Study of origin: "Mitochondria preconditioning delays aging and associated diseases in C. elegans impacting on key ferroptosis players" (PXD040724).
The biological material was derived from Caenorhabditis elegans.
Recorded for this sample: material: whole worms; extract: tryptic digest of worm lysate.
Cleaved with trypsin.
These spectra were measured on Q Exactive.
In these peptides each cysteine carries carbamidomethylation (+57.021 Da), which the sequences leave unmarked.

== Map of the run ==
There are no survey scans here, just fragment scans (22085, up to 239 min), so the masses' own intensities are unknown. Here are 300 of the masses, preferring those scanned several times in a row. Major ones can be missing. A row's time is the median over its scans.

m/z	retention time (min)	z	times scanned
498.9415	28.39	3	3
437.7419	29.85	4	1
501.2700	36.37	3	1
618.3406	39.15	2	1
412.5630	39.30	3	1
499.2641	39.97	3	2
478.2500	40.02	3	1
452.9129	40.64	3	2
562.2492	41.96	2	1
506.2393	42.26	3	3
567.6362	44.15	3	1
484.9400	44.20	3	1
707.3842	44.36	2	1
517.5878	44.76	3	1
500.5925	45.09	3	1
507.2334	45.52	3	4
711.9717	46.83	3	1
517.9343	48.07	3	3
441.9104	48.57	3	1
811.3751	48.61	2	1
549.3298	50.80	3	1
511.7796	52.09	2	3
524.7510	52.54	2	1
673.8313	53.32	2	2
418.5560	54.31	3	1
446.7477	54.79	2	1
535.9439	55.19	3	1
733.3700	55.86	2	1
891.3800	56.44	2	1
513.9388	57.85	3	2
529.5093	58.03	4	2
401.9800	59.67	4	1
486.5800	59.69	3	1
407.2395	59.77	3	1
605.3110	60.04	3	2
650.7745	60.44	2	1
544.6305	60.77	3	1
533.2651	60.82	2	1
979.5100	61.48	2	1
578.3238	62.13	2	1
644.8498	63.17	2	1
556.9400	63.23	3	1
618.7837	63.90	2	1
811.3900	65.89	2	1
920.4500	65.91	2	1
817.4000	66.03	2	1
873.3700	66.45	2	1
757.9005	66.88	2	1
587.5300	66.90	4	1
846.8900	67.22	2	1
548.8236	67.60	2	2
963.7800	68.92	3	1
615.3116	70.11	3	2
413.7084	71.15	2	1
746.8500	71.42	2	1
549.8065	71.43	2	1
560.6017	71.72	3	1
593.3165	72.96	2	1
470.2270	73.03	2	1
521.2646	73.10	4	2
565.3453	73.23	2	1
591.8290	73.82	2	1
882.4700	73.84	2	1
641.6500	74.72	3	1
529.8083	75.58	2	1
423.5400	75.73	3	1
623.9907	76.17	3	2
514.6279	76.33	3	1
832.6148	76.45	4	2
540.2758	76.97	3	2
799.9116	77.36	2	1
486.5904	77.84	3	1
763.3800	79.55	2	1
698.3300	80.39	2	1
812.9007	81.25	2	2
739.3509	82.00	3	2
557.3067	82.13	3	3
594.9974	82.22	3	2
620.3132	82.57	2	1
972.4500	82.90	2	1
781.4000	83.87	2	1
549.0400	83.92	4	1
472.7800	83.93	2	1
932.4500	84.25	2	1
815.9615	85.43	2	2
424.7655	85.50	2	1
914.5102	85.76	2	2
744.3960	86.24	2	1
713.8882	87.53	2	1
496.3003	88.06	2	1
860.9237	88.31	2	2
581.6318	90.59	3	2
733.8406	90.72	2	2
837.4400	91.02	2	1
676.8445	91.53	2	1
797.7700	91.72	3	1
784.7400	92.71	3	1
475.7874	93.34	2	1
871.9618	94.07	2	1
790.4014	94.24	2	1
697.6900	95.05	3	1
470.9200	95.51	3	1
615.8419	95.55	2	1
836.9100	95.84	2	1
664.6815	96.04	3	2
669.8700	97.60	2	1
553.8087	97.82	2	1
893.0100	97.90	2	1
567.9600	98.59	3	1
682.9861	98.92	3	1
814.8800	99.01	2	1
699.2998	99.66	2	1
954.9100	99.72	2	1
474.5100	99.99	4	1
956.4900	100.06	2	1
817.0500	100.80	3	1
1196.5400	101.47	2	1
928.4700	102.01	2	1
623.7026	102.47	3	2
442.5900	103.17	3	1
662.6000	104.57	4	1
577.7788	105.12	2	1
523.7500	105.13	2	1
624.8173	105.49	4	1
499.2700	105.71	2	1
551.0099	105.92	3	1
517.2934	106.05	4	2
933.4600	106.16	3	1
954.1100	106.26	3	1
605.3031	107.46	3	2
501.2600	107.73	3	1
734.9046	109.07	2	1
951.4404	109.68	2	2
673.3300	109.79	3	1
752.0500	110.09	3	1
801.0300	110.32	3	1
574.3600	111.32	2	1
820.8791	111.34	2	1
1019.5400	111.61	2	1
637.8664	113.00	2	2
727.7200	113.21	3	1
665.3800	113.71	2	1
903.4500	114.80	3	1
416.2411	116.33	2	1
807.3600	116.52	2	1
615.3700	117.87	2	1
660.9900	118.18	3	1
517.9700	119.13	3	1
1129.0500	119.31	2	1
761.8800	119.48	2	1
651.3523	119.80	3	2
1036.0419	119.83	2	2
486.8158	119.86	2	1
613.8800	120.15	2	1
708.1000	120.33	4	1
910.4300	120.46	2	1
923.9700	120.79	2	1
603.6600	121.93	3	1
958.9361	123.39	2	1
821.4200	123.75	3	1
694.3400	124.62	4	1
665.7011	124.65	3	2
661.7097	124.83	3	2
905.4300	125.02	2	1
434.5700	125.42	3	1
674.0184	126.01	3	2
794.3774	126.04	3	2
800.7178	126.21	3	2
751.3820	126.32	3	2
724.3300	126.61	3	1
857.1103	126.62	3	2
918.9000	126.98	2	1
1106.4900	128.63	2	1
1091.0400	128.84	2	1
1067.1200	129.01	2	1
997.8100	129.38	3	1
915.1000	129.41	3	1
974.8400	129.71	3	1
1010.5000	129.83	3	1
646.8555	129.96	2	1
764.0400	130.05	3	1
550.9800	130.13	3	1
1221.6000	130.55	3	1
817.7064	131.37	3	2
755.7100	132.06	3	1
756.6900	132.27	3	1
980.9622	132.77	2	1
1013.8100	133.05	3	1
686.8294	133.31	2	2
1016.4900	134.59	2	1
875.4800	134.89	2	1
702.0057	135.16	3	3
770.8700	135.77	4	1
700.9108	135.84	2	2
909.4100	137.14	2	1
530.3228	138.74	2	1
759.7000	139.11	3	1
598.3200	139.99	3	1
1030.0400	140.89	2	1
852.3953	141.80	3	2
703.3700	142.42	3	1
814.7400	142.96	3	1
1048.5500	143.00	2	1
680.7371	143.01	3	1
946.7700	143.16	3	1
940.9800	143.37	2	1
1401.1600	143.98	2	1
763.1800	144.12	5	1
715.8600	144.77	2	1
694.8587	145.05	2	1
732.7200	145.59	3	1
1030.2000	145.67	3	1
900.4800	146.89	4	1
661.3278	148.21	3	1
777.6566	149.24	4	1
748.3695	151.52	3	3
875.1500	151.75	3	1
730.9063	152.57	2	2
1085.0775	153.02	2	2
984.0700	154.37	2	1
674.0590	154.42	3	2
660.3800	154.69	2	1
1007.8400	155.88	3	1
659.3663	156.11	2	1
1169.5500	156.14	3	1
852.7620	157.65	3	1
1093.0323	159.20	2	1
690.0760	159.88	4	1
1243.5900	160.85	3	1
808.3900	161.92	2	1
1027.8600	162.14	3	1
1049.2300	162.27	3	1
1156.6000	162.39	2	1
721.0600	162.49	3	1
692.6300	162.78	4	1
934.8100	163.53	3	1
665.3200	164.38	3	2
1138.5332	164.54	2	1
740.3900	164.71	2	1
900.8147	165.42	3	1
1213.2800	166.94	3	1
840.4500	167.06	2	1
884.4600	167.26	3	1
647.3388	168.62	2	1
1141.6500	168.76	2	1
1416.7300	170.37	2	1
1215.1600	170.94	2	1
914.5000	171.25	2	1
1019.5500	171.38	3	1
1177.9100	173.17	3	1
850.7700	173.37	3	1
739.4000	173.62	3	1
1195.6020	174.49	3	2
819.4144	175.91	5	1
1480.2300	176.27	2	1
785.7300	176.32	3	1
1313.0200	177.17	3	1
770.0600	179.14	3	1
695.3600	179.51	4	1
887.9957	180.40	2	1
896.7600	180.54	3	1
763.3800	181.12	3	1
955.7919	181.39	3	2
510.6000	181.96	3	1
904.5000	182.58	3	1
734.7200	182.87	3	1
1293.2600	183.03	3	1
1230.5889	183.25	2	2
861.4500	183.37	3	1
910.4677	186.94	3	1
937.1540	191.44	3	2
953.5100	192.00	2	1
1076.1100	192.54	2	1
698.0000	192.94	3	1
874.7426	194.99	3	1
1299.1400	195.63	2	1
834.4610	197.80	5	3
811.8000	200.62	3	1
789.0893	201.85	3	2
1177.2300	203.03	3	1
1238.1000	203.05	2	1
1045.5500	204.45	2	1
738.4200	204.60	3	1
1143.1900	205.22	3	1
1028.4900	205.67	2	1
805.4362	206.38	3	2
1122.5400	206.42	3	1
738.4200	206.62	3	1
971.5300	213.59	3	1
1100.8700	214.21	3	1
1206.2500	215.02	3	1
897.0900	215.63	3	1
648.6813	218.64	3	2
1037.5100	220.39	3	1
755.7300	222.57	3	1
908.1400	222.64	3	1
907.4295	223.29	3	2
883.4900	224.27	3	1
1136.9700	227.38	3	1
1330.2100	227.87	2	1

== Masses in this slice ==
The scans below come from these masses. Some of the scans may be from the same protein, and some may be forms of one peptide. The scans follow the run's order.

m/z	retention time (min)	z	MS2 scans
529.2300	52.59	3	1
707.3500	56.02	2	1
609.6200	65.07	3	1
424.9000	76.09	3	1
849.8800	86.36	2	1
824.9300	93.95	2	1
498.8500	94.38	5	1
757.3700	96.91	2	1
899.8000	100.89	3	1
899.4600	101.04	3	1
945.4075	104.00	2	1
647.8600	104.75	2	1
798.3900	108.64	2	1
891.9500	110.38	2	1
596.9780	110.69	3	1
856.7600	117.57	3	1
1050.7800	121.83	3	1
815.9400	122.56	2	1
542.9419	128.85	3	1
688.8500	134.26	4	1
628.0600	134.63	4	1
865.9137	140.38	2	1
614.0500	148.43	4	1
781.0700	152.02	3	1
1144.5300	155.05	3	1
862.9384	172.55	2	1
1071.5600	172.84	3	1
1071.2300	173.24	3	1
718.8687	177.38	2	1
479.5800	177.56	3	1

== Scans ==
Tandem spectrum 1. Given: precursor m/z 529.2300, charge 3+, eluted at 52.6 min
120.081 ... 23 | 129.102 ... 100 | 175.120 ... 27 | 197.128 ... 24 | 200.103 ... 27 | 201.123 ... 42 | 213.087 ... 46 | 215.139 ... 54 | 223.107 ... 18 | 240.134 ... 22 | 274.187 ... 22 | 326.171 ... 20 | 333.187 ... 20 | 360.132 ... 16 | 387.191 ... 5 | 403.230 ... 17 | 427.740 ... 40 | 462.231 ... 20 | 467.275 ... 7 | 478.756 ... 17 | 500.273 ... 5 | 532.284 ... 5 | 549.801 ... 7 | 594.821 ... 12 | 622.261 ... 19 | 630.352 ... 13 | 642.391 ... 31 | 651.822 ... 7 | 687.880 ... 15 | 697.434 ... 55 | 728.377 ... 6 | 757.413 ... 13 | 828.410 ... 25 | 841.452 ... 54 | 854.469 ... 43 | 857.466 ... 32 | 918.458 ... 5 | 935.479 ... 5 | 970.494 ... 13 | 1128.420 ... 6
First choice: DLTKEDFDCEASR
Confidence in the match: 0.90
Peak annotations: 120.081 is imm F; 175.120 is y1; 201.123 is a2; 223.107 is y4-17^2; 333.187 is y3; 462.231 is y4; 622.261 is y5; 1128.420 is y9

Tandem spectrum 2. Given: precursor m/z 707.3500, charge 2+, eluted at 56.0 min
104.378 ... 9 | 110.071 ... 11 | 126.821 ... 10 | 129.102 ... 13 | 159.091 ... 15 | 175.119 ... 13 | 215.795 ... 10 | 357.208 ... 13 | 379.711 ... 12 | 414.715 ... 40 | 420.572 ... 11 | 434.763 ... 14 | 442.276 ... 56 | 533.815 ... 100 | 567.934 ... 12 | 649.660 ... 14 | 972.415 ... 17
First choice: ANWVDDRDGPIR
Confidence in the match: 0.90
Peak annotations: 159.091 is imm W; 175.119 is y1; 357.208 is y6^2; 414.715 is y7^2; 442.276 is y4; 972.415 is b8

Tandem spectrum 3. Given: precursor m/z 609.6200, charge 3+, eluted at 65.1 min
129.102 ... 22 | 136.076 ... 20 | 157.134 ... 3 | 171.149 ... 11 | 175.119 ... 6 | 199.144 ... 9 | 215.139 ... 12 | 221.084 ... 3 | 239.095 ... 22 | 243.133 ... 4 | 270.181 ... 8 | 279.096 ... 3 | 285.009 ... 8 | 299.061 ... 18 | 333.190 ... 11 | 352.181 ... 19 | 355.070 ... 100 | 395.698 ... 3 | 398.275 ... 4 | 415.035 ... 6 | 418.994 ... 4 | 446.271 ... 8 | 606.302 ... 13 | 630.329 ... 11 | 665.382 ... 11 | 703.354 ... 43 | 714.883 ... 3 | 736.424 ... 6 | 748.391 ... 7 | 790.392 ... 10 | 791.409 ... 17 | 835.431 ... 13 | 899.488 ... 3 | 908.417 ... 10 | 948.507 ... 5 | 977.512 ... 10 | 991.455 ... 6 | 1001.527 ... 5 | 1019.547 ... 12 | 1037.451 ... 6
First choice: KCVELYDESPCLGTR
Confidence in the match: 0.99
Peak annotations: 136.076 is imm Y; 175.119 is y1; 333.190 is y3; 352.181 is y6^2; 395.698 is y7^2; 446.271 is y4; 606.302 is y5; 630.329 is b5; 703.354 is y6; 790.392 is y7; 908.417 is b7; 1037.451 is b8

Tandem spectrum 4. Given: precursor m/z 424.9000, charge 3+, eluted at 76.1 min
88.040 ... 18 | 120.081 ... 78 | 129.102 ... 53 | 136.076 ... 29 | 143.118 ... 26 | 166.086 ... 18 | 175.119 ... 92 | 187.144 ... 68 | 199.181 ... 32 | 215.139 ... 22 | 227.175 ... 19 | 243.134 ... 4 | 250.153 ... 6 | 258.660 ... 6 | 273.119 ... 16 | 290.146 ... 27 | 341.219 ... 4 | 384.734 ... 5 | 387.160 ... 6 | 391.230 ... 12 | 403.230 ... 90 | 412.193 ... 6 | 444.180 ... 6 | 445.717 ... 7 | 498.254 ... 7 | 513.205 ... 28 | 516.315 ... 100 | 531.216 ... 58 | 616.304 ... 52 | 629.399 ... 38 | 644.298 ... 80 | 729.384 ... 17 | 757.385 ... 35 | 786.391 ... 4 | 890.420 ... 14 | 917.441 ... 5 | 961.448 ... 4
First choice: RDDGSLLIIDR
Confidence in the match: 0.99
Peak annotations: 88.040 is imm D; 175.119 is y1; 199.181 is LL-28 internal; 227.175 is LL internal; 258.660 is y4^2; 273.119 is y2-17; 290.146 is y2; 387.160 is b3; 403.230 is y3; 444.180 is b4; 513.205 is b5-18; 516.315 is y4; 531.216 is b5; 616.304 is a6; 629.399 is y5; 644.298 is b6; 729.384 is a7; 757.385 is b7

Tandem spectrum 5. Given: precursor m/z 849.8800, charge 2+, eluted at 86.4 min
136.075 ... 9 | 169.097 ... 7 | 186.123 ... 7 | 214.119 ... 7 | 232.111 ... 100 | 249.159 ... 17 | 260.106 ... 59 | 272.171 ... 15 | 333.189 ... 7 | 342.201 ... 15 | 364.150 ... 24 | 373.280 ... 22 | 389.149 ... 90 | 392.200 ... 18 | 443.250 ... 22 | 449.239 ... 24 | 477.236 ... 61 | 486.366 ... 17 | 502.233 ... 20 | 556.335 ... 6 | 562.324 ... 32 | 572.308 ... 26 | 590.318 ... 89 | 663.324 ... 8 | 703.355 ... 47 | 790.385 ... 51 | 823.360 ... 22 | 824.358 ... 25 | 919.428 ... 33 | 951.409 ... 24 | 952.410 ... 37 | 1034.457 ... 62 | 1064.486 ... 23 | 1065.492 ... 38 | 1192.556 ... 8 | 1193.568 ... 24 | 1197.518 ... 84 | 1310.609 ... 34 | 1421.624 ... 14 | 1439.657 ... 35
Relative to scan 3, this peptide measures about 128.09 Da lighter. Recurring here: that scan's y3, y6 and y7. Moved by the same mass: scan 3's b5 to 502.233 (b4 here).
First choice: CVELYDESPCLGTR
Confidence in the match: 0.99
Peak annotations: 136.075 is imm Y; 232.111 is a2; 260.106 is b2; 333.189 is y3; 342.201 is VEL internal; 389.149 is b3; 502.233 is b4; 703.355 is y6; 790.385 is y7; 919.428 is y8; 1034.457 is y9; 1197.518 is y10; 1310.609 is y11; 1421.624 is y12-18; 1439.657 is y12

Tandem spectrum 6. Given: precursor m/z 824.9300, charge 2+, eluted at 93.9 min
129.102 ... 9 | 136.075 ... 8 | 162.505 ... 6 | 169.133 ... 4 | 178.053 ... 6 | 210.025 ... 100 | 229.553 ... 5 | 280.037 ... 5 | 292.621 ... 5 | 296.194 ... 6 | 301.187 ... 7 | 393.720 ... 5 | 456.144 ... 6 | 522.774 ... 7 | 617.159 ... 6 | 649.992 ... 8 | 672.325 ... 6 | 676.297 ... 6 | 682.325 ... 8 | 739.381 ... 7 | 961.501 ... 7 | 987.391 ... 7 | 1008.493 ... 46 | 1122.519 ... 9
First choice: KWVLNPGDGAFYGPK
Confidence in the match: 0.90
Peak annotations: 129.102 is y1-18; 136.075 is imm Y; 301.187 is y3; 739.381 is y7; 1008.493 is y10; 1122.519 is y11

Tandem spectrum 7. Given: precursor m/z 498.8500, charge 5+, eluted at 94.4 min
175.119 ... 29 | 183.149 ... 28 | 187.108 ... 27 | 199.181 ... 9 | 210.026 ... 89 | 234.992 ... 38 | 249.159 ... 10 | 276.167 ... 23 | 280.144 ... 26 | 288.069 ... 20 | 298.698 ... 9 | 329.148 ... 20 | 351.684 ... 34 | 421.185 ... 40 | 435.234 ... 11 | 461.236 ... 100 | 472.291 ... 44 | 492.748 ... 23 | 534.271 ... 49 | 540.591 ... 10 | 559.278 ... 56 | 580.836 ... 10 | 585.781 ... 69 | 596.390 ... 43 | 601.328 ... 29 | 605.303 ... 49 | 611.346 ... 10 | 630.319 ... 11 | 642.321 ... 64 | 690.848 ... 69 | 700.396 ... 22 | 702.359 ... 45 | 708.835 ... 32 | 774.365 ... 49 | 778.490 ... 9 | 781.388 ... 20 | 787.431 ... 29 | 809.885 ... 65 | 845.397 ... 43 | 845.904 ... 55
First choice: GTHGDCHALRPTLMAAVPAIMDR
Confidence in the match: 0.90
Peak annotations: 175.119 is y1; 351.684 is y6^2; 421.185 is y3; 534.271 is y4; 605.303 is y5; 702.359 is y6; 708.835 is b13^2; 774.365 is b14^2; 809.885 is b15^2; 845.397 is b16^2; 845.904 is b16^2+i

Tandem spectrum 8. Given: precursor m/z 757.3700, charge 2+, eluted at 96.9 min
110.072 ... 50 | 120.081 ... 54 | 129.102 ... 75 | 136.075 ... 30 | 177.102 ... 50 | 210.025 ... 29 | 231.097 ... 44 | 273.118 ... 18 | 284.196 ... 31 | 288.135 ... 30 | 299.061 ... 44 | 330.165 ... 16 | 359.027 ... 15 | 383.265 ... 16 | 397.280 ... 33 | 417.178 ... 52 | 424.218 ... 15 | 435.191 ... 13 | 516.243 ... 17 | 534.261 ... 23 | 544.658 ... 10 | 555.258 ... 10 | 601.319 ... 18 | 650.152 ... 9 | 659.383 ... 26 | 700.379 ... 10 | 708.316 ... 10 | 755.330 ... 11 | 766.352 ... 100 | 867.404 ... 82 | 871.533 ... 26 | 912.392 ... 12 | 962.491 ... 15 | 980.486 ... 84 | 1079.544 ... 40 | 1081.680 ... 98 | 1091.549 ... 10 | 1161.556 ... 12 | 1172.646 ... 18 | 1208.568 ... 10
First choice: GFTEVITPNMYNK
Confidence in the match: 0.99
Peak annotations: 120.081 is imm F; 129.102 is y1-18; 136.075 is imm Y; 177.102 is a2; 231.097 is TE internal; 288.135 is b3-18; 330.165 is TEV internal; 417.178 is b4-18; 424.218 is y3; 435.191 is b4; 516.243 is b5-18; 534.261 is b5; 555.258 is y4; 766.352 is y6; 867.404 is y7; 980.486 is y8; 1079.544 is y9

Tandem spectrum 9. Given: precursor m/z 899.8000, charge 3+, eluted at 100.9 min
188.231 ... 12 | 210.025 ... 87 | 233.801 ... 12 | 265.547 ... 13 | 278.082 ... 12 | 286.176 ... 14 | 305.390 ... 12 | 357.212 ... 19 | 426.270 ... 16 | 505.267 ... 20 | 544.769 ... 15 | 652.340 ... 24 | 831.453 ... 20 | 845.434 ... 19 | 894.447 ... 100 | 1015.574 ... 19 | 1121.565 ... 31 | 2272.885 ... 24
First choice: KIMKPISNFNCLENINQFSTAAR at M+1
Confidence in the match: 0.55
Peak annotations: 426.270 is KPIS internal; 505.267 is y5; 652.340 is y6; 845.434 is b14^2; 894.447 is y8; 1121.565 is y10

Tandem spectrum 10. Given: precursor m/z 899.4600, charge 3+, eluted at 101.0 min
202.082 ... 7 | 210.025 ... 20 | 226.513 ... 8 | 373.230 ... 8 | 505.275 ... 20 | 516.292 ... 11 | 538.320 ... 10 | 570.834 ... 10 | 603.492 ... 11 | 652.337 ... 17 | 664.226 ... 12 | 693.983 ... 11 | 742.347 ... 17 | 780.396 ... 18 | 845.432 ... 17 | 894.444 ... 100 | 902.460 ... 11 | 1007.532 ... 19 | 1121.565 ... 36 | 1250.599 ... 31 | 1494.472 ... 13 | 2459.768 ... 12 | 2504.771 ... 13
First choice: KIMKPISNFNCLENINQFSTAAR
Confidence in the match: 0.90
Peak annotations: 202.082 is SN internal; 373.230 is b3; 505.275 is y5; 652.337 is y6; 780.396 is y7; 845.432 is b14^2; 894.444 is y8; 1007.532 is y9; 1121.565 is y10; 1250.599 is y11

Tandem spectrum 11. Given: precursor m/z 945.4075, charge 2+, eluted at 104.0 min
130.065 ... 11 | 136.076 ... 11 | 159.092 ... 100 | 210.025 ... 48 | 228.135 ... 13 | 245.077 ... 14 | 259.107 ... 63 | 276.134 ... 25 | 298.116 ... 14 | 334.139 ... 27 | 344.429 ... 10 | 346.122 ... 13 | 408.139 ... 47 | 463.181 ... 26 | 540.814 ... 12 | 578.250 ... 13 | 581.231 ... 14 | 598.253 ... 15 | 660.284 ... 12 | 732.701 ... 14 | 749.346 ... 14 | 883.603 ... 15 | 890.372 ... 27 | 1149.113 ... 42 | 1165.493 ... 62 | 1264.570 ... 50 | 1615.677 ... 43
First choice: FADEYVADTEKSEEWA
Confidence in the match: 0.90
Peak annotations: 136.076 is imm Y; 159.092 is imm W; 245.077 is DE internal; 276.134 is y2; 334.139 is b3; 346.122 is DTE internal; 408.139 is DEY internal; 463.181 is b4; 749.346 is y6; 1165.493 is y10; 1264.570 is y11

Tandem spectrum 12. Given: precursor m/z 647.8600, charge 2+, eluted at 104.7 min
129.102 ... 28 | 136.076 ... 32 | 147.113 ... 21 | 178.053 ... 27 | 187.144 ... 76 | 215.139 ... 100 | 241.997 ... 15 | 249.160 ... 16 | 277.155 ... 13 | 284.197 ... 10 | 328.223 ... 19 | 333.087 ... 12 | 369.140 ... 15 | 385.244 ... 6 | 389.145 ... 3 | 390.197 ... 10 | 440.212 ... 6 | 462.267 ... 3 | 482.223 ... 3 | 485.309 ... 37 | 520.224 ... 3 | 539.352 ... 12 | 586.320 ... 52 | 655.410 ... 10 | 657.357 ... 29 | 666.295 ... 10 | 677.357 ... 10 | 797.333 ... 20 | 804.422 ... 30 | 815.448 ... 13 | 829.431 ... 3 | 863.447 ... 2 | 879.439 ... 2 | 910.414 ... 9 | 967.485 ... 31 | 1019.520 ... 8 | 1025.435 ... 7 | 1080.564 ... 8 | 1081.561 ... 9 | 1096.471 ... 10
First choice: TLIYFAPVDQK
Confidence in the match: 0.90
Peak annotations: 129.102 is y1-18; 136.076 is imm Y; 147.113 is y1; 187.144 is a2; 215.139 is b2; 249.160 is IY-28 internal; 277.155 is IY internal; 328.223 is b3; 390.197 is y3; 440.212 is PVDQ internal; 586.320 is y5; 657.357 is y6; 804.422 is y7; 967.485 is y8; 1080.564 is y9; 1081.561 is y9+i

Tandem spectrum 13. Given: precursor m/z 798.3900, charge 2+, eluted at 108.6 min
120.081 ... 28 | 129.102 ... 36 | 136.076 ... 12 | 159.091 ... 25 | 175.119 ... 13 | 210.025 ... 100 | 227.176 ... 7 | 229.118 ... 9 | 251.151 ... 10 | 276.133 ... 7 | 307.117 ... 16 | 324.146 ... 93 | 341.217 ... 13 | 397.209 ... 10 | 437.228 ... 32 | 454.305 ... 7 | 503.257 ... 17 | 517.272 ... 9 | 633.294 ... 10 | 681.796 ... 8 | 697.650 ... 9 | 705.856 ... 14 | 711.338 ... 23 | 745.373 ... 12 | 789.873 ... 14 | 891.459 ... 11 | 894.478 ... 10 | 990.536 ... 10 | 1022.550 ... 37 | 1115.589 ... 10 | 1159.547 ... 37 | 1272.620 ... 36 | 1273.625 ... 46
First choice: WHLGEYVWQSYK
Confidence in the match: 0.90
Peak annotations: 129.102 is y1-18; 136.076 is imm Y; 159.091 is imm W; 324.146 is b2; 397.209 is y3; 437.228 is b3; 711.338 is y5; 789.873 is precursor-17^2; 1159.547 is y9; 1272.620 is y10; 1273.625 is y10+i

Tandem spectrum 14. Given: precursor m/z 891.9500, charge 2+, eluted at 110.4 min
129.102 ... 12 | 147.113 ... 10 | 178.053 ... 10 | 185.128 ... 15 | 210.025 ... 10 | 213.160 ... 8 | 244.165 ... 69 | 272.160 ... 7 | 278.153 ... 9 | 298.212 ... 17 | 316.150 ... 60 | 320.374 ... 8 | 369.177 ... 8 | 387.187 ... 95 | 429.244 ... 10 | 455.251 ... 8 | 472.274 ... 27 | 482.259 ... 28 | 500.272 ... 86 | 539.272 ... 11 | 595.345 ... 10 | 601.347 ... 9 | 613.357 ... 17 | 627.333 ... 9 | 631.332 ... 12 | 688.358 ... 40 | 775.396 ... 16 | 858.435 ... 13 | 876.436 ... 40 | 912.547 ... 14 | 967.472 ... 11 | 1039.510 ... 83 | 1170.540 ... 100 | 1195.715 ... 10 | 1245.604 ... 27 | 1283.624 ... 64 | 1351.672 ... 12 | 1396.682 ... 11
First choice: SDIALIMYTSGTTGQPK
Confidence in the match: 0.99
Peak annotations: 129.102 is y1-18; 147.113 is y1; 185.128 is IA internal; 244.165 is y2; 298.212 is IAL internal; 316.150 is b3; 369.177 is b4-18; 387.187 is b4; 429.244 is y4; 472.274 is a5; 482.259 is b5-18; 500.272 is b5; 595.345 is b6-18; 613.357 is b6; 631.332 is y6; 688.358 is y7; 775.396 is y8; 858.435 is y9-18; 876.436 is y9; 1039.510 is y10; 1170.540 is y11; 1283.624 is y12

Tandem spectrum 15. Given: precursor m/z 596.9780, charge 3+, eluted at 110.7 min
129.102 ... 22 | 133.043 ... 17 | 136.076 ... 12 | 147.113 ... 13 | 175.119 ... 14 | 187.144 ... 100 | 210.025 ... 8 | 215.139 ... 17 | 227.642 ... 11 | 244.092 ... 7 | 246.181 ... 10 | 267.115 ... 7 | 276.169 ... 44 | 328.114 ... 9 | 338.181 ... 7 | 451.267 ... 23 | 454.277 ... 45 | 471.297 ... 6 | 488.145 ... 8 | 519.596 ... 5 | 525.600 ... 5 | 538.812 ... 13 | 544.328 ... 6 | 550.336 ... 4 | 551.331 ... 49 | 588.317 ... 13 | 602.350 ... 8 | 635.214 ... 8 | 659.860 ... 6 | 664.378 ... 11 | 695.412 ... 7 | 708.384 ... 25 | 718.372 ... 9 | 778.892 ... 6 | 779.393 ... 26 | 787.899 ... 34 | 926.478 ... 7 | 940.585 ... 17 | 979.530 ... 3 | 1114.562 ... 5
First choice: TICPDDFPKIDQIVK
Confidence in the match: 0.90
Peak annotations: 129.102 is y1-18; 133.043 is imm C(cam); 147.113 is y1; 187.144 is a2; 215.139 is b2; 246.181 is y2; 328.114 is PDD internal; 488.145 is CPDD internal; 525.600 is y13^3; 544.328 is y9^2; 602.350 is y5; 695.412 is PKIDQI internal; 778.892 is y13-18^2; 787.899 is y13^2; 940.585 is y8

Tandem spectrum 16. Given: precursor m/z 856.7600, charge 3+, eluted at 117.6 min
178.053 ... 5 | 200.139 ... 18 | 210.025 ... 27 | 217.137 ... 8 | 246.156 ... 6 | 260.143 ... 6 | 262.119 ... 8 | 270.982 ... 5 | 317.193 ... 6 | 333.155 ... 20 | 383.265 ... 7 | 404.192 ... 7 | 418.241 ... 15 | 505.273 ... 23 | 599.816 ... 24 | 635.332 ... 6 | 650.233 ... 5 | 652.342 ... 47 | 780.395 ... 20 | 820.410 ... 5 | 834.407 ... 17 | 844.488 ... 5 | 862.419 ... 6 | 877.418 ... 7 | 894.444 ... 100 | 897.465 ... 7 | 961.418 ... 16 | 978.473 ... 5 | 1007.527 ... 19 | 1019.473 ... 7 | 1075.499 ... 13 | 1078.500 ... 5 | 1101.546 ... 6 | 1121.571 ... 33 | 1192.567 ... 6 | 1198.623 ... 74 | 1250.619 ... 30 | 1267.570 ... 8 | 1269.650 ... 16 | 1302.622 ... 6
Against scan 10, the neutral mass is about 128.10 Da lighter. Recurring here: scan 10's y5, y6, y7, y8, y9, y10 and y11.
First choice: IMKPISNFNCLENINQFSTAAR
Confidence in the match: 0.90
Peak annotations: 217.137 is a2; 246.156 is y2; 260.143 is MK internal; 262.119 is NF internal; 317.193 is y3; 418.241 is y4; 505.273 is y5; 652.342 is y6; 780.395 is y7; 877.418 is y8-17; 894.444 is y8; 1007.527 is y9; 1121.571 is y10; 1250.619 is y11

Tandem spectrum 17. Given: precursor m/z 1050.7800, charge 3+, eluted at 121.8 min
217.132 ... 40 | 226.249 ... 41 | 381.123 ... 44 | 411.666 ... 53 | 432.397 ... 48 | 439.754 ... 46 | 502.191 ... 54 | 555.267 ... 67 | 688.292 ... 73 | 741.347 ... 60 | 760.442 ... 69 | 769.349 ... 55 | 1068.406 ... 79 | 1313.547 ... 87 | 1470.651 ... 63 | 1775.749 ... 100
First choice: YCGGHLCYGPPIQEGFYYDMWHENR at M+1
Confidence in the match: 0.85
Peak annotations: 381.123 is b3; 555.267 is y4; 688.292 is b6; 741.347 is y5; 1068.406 is b9; 1313.547 is y9

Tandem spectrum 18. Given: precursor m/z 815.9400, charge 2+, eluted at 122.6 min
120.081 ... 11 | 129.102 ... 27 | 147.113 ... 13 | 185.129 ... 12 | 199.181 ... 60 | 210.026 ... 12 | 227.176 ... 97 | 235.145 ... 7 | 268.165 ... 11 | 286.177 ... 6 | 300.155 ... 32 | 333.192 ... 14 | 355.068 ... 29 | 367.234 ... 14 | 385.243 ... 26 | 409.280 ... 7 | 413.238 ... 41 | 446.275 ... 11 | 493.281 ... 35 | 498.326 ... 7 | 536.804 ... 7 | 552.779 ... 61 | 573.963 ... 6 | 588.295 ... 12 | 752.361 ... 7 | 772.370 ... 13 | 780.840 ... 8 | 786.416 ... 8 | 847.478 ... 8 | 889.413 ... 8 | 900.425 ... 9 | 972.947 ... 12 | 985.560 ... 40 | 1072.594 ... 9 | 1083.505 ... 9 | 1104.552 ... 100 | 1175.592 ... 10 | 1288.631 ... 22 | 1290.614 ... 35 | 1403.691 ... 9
First choice: unassigned

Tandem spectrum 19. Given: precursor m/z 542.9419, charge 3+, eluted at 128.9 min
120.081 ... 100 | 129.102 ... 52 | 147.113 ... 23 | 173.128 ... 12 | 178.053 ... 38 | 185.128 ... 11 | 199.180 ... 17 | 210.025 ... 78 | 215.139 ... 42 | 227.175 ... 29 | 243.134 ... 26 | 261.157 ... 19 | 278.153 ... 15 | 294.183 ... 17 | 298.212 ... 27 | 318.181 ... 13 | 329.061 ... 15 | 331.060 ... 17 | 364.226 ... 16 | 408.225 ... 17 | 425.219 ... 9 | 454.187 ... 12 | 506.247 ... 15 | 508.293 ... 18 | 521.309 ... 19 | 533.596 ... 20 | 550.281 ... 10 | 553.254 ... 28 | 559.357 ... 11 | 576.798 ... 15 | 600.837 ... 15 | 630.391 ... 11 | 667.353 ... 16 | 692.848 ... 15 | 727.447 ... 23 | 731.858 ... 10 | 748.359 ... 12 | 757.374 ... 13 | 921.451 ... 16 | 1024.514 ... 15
First choice: LEMTKEDLLEMFK
Confidence in the match: 0.99
Peak annotations: 120.081 is imm F; 129.102 is y1-18; 147.113 is y1; 215.139 is a2; 243.134 is b2; 294.183 is y2; 425.219 is y3; 576.798 is y9^2; 667.353 is y5; 692.848 is y11^2; 731.858 is b12-18^2; 748.359 is y12-18^2; 757.374 is y12^2; 1024.514 is y8

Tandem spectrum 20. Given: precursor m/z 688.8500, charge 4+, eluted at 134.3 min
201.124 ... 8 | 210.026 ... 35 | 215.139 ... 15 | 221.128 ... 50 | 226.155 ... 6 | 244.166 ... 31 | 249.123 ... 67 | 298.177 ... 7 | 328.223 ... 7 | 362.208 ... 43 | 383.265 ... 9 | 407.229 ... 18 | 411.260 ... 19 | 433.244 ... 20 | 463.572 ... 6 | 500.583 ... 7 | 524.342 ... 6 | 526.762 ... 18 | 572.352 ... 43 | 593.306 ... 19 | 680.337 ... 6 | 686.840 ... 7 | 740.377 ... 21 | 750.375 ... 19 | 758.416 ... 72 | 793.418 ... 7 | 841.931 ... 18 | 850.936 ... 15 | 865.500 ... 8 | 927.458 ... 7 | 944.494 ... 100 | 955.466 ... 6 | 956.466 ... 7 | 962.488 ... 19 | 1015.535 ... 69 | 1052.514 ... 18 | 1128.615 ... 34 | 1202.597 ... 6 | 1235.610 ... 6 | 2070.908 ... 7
First choice: LGKEHDLFFFHQLSPGSAFWYPK at M+1
Confidence in the match: 0.90
Peak annotations: 226.155 is y2-18; 244.166 is y2; 298.177 is LSP internal; 407.229 is y3; 500.583 is b12^3; 526.762 is y9^2; 593.306 is y4; 680.337 is b6; 740.377 is y5; 750.375 is b12^2; 793.418 is b7; 841.931 is b14-17^2; 927.458 is b16^2; 955.466 is y8; 956.466 is y8+i; 962.488 is b17-17^2; 1052.514 is y9; 1235.610 is y11-17

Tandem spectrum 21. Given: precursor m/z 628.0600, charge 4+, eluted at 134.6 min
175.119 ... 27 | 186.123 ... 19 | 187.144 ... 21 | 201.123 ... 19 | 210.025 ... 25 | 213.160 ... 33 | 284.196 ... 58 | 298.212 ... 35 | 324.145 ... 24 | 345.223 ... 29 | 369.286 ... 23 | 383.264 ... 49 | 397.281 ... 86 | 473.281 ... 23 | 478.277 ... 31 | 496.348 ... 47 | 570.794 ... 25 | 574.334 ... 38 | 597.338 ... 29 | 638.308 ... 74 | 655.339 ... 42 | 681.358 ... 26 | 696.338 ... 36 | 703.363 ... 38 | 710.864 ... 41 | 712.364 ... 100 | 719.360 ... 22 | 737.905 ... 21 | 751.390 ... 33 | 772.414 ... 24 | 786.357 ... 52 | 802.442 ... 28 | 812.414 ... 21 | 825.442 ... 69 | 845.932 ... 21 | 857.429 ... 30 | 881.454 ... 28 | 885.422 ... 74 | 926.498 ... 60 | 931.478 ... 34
First choice: WHLGEYVWQSYKEVETQVAR at M+1
Confidence in the match: 0.95
Peak annotations: 175.119 is y1; 324.145 is b2; 345.223 is y3; 473.281 is y4; 574.334 is y5; 655.339 is y11^2; 703.363 is y6; 710.864 is y12-17^2; 719.360 is y12^2; 786.357 is b6; 802.442 is y7; 812.414 is y13^2; 857.429 is a7; 885.422 is b7; 931.478 is y8

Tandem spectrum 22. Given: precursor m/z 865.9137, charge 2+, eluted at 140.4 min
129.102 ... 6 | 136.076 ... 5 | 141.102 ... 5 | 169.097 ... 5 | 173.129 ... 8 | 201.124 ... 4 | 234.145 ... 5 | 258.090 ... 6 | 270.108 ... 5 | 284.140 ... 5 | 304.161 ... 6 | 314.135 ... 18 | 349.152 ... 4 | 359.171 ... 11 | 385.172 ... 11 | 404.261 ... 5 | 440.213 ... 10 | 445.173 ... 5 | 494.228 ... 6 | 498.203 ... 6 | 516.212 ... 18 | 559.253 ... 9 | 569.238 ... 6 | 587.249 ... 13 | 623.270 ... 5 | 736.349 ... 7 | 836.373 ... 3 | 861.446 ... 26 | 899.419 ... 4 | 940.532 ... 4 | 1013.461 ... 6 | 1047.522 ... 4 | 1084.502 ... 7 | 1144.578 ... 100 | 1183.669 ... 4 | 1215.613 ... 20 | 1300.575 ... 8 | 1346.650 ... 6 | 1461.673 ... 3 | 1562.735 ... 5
First choice: APTDMAPWPAFIEER
Confidence in the match: 0.99
Peak annotations: 141.102 is a2; 169.097 is b2; 284.140 is PW internal; 304.161 is y2; 314.135 is PTD internal; 385.172 is b4; 445.173 is PTDM internal; 498.203 is b5-18; 516.212 is b5; 559.253 is a6; 569.238 is b6-18; 587.249 is b6; 861.446 is y7; 1047.522 is y8; 1144.578 is y9; 1215.613 is y10; 1346.650 is y11; 1461.673 is y12; 1562.735 is y13

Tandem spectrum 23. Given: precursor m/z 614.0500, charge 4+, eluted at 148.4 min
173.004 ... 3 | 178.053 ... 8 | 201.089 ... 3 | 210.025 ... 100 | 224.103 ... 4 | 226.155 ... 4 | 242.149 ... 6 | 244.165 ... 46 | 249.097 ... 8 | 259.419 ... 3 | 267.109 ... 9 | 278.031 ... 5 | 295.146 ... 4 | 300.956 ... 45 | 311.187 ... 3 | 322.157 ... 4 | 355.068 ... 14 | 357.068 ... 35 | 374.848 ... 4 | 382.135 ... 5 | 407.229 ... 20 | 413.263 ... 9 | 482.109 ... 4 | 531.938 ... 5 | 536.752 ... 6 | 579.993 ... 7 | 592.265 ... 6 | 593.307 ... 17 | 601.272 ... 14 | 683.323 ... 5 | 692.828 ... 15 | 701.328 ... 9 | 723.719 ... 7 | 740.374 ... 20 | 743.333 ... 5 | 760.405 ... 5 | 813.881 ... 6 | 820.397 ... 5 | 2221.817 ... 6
First choice: EHDLFFFHQLSPGSAFWYPK
Confidence in the match: 0.90
Peak annotations: 226.155 is y2-18; 244.165 is y2; 249.097 is b2-18; 267.109 is b2; 382.135 is b3; 407.229 is y3; 592.265 is b9-18^2; 593.307 is y4; 601.272 is b9^2; 701.328 is b11^2; 740.374 is y5

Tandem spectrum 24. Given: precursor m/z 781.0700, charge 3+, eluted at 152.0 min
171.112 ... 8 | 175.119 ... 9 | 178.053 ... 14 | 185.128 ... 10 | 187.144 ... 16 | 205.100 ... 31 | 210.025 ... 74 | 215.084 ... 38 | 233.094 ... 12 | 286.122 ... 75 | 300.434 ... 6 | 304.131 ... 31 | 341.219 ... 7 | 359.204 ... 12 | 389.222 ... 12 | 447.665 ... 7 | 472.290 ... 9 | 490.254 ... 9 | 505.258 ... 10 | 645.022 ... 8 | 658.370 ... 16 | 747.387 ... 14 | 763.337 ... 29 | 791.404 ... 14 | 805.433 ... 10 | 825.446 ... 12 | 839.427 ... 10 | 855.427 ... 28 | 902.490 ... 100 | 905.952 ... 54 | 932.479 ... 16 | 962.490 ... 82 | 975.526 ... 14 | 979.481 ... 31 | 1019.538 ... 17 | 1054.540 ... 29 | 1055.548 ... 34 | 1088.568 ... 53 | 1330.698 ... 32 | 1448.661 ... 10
First choice: MTAILTESYGGKWPFWLSPR at M+1
Confidence in the match: 0.99
Peak annotations: 175.119 is y1; 185.128 is AI internal; 205.100 is a2; 215.084 is b2-18; 233.094 is b2; 286.122 is b3-18; 304.131 is b3; 359.204 is y3; 472.290 is y4; 658.370 is y5; 747.387 is y12^2; 805.433 is y6; 855.427 is y14^2; 902.490 is y7; 905.952 is y15^2; 962.490 is y16^2; 1054.540 is y18^2; 1088.568 is y8; 1330.698 is y11

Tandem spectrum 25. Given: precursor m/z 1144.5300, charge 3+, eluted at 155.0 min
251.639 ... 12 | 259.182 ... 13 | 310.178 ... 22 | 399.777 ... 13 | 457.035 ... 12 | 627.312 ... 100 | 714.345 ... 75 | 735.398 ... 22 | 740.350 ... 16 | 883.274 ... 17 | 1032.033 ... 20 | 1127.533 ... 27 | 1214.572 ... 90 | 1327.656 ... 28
First choice: EWSEGGYSPFNDPPQGEILISGENISPGYYK at M+1
Confidence in the match: 0.40
Other possibilities: EWSEGGYSPFNDPPQ[Deamidated]GEILISGENISPGYYK 0.10; EWSEGGYSPFN[Deamidated]DPPQGEILISGENISPGYYK 0.10
The extra dalton could be deamidation or an isotope peak.
Peak annotations for the first candidate: 310.178 is y2; 627.312 is y5; 714.345 is y6; 1127.533 is y10; 1214.572 is y11; 1327.656 is y12

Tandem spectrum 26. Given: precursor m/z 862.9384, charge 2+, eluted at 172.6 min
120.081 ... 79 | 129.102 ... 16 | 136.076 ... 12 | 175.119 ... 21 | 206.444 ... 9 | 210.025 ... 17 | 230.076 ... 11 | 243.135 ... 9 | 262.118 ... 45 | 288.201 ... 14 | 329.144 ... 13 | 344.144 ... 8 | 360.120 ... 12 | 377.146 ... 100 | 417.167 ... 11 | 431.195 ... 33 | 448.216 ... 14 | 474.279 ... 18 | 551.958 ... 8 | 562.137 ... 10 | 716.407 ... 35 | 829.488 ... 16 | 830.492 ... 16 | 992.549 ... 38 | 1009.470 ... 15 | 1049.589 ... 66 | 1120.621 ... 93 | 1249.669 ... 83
First choice: FNDVEAGYLLEWIR
Confidence in the match: 0.99
Peak annotations: 120.081 is imm F; 136.076 is imm Y; 175.119 is y1; 230.076 is ND internal; 243.135 is LE internal; 262.118 is b2; 288.201 is y2; 329.144 is NDV internal; 344.144 is DVE internal; 360.120 is b3-17; 377.146 is b3; 474.279 is y3; 716.407 is y5; 829.488 is y6; 830.492 is y6+i; 992.549 is y7; 1009.470 is b9; 1049.589 is y8; 1120.621 is y9; 1249.669 is y10

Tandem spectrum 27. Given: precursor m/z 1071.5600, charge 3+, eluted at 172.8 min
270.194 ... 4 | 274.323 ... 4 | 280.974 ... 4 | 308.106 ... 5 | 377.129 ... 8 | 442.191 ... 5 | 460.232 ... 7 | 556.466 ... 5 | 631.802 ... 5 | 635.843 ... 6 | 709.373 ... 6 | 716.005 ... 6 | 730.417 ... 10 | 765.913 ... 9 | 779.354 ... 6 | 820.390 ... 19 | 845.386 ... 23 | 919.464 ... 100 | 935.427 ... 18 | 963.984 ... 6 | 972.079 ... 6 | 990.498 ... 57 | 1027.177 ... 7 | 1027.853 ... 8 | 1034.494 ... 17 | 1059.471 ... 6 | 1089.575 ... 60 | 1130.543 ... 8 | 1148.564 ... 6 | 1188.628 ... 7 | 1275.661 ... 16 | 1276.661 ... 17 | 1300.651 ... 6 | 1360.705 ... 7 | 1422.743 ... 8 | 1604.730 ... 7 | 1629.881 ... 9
First choice: LRPLSYPQTDVFLVCFSVVAPASFENVR at M+1
Confidence in the match: 0.90
Peak annotations: 270.194 is b2; 308.106 is CF internal; 442.191 is PQTD internal; 460.232 is y8^2; 635.843 is b11^2; 709.373 is b12^2; 730.417 is b6; 765.913 is b13^2; 919.464 is y8; 990.498 is y9; 1089.575 is y10; 1188.628 is y11; 1275.661 is y12; 1276.661 is y12+i; 1422.743 is y13; 1629.881 is b14

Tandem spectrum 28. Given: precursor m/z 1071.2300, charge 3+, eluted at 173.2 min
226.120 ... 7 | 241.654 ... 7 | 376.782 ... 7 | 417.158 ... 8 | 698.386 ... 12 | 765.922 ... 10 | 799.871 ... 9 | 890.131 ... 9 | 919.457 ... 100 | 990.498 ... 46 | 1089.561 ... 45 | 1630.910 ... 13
First choice: LRPLSYPQTDVFLVCFSVVAPASFENVR
Confidence in the match: 0.60
Peak annotations: 226.120 is PQ internal; 765.922 is b13^2; 919.457 is y8; 990.498 is y9; 1089.561 is y10

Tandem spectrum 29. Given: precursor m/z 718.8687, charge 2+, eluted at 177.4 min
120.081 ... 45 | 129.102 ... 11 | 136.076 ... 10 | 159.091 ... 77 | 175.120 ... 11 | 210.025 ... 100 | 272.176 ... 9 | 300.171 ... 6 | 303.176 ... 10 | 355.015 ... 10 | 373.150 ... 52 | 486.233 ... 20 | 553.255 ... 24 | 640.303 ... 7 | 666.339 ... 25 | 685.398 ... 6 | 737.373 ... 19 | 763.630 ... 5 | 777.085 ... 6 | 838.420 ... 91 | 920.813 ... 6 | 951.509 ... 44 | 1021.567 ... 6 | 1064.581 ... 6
First choice: ADWLITALACFR
Confidence in the match: 0.99
Peak annotations: 120.081 is imm F; 159.091 is imm W; 175.120 is y1; 272.176 is WL-28 internal; 300.171 is WL internal; 373.150 is b3; 486.233 is b4; 553.255 is y4; 666.339 is y5; 737.373 is y6; 838.420 is y7; 951.509 is y8; 1064.581 is y9

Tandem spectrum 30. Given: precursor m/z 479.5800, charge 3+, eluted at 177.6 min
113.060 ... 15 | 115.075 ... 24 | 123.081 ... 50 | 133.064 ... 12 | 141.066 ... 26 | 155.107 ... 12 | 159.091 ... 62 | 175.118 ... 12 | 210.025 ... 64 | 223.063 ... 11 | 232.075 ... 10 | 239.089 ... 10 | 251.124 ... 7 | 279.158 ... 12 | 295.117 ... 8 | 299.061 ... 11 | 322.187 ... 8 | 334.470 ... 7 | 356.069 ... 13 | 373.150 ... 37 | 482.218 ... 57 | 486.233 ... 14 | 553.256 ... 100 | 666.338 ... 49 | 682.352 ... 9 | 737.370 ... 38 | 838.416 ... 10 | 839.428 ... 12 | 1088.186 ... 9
Same neutral mass as scan 29, at another charge and at about the same time. The peaks in common include scan 29's b3, b4, y1, y4, y5, y6 and y7.
First choice: ADWLITALACFR
Confidence in the match: 0.90
Peak annotations: 159.091 is imm W; 175.118 is y1; 232.075 is AC internal; 322.187 is y2; 373.150 is b3; 482.218 is y3; 486.233 is b4; 553.256 is y4; 666.338 is y5; 682.352 is b6-18; 737.370 is y6; 838.416 is y7

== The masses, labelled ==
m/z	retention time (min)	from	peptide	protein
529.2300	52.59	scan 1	DLTKEDFDCEASR	cpn-4
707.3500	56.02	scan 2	ANWVDDRDGPIR	acs-4
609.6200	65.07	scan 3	KCVELYDESPCLGTR	acs-4
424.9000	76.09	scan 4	RDDGSLLIIDR	acs-4
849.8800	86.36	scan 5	CVELYDESPCLGTR	acs-4
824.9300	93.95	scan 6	KWVLNPGDGAFYGPK	tars-1
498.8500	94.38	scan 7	GTHGDCHALRPTLMAAVPAIMDR	acs-4
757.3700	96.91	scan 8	GFTEVITPNMYNK	tars-1
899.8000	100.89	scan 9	KIMKPISNFNCLENINQFSTAAR at M+1 (uncertain)	cpn-4, if the peptide is right
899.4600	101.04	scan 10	KIMKPISNFNCLENINQFSTAAR	cpn-4
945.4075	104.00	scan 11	FADEYVADTEKSEEWA	tars-1
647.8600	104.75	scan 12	TLIYFAPVDQK	acs-4
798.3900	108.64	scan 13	WHLGEYVWQSYK	acs-4
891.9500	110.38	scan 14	SDIALIMYTSGTTGQPK	acs-4
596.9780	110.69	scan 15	TICPDDFPKIDQIVK	tars-1
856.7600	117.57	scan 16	IMKPISNFNCLENINQFSTAAR	cpn-4
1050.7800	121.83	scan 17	YCGGHLCYGPPIQEGFYYDMWHENR at M+1	tars-1
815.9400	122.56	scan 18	unassigned	-
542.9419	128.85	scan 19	LEMTKEDLLEMFK	tars-1
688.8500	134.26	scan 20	LGKEHDLFFFHQLSPGSAFWYPK at M+1	tars-1
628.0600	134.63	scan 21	WHLGEYVWQSYKEVETQVAR at M+1	acs-4
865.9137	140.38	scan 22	APTDMAPWPAFIEER	tars-1
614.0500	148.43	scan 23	EHDLFFFHQLSPGSAFWYPK	tars-1
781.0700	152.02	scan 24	MTAILTESYGGKWPFWLSPR at M+1	tars-1
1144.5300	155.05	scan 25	EWSEGGYSPFNDPPQGEILISGENISPGYYK at M+1 (only a guess)	acs-4, if the peptide is right
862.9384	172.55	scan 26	FNDVEAGYLLEWIR	cpn-4
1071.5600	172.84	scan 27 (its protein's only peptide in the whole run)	LRPLSYPQTDVFLVCFSVVAPASFENVR at M+1	cdc-42 (rests on one peptide)
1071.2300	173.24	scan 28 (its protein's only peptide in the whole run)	LRPLSYPQTDVFLVCFSVVAPASFENVR (uncertain)	cdc-42, if the peptide is right (rests on one peptide)
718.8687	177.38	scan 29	ADWLITALACFR	acs-4
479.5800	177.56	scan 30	ADWLITALACFR	acs-4

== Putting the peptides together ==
- Scans 1, 10, 16 and 26: 4 peptides of Calponin-homology (CH) domain-containing protein (cpn-4, O44727). These scans cover residues 25-51 and 78-100 of its 154 residues. Scan 9 may belong here too.
- Scans 2, 3, 4, 5, 7, 12, 13, 14, 21, 29 and 30: 10 peptides of long-chain-fatty-acid--CoA ligase (acs-4, Q20121). These scans cover residues 68-79, 101-115, 134-153, 178-189, 240-250, 288-304, 376-398 and 576-586 of its 731 residues. Scan 25 may belong here too.
- Scans 6, 8, 11, 15, 17, 19, 20, 22, 23 and 24: 10 peptides of Threonine--tRNA ligase, cytoplasmic (tars-1, P52709). These scans cover residues 45-59, 167-206, 218-230, 325-347, 367-379, 529-543, 599-618 and 710-725 of its 725 residues.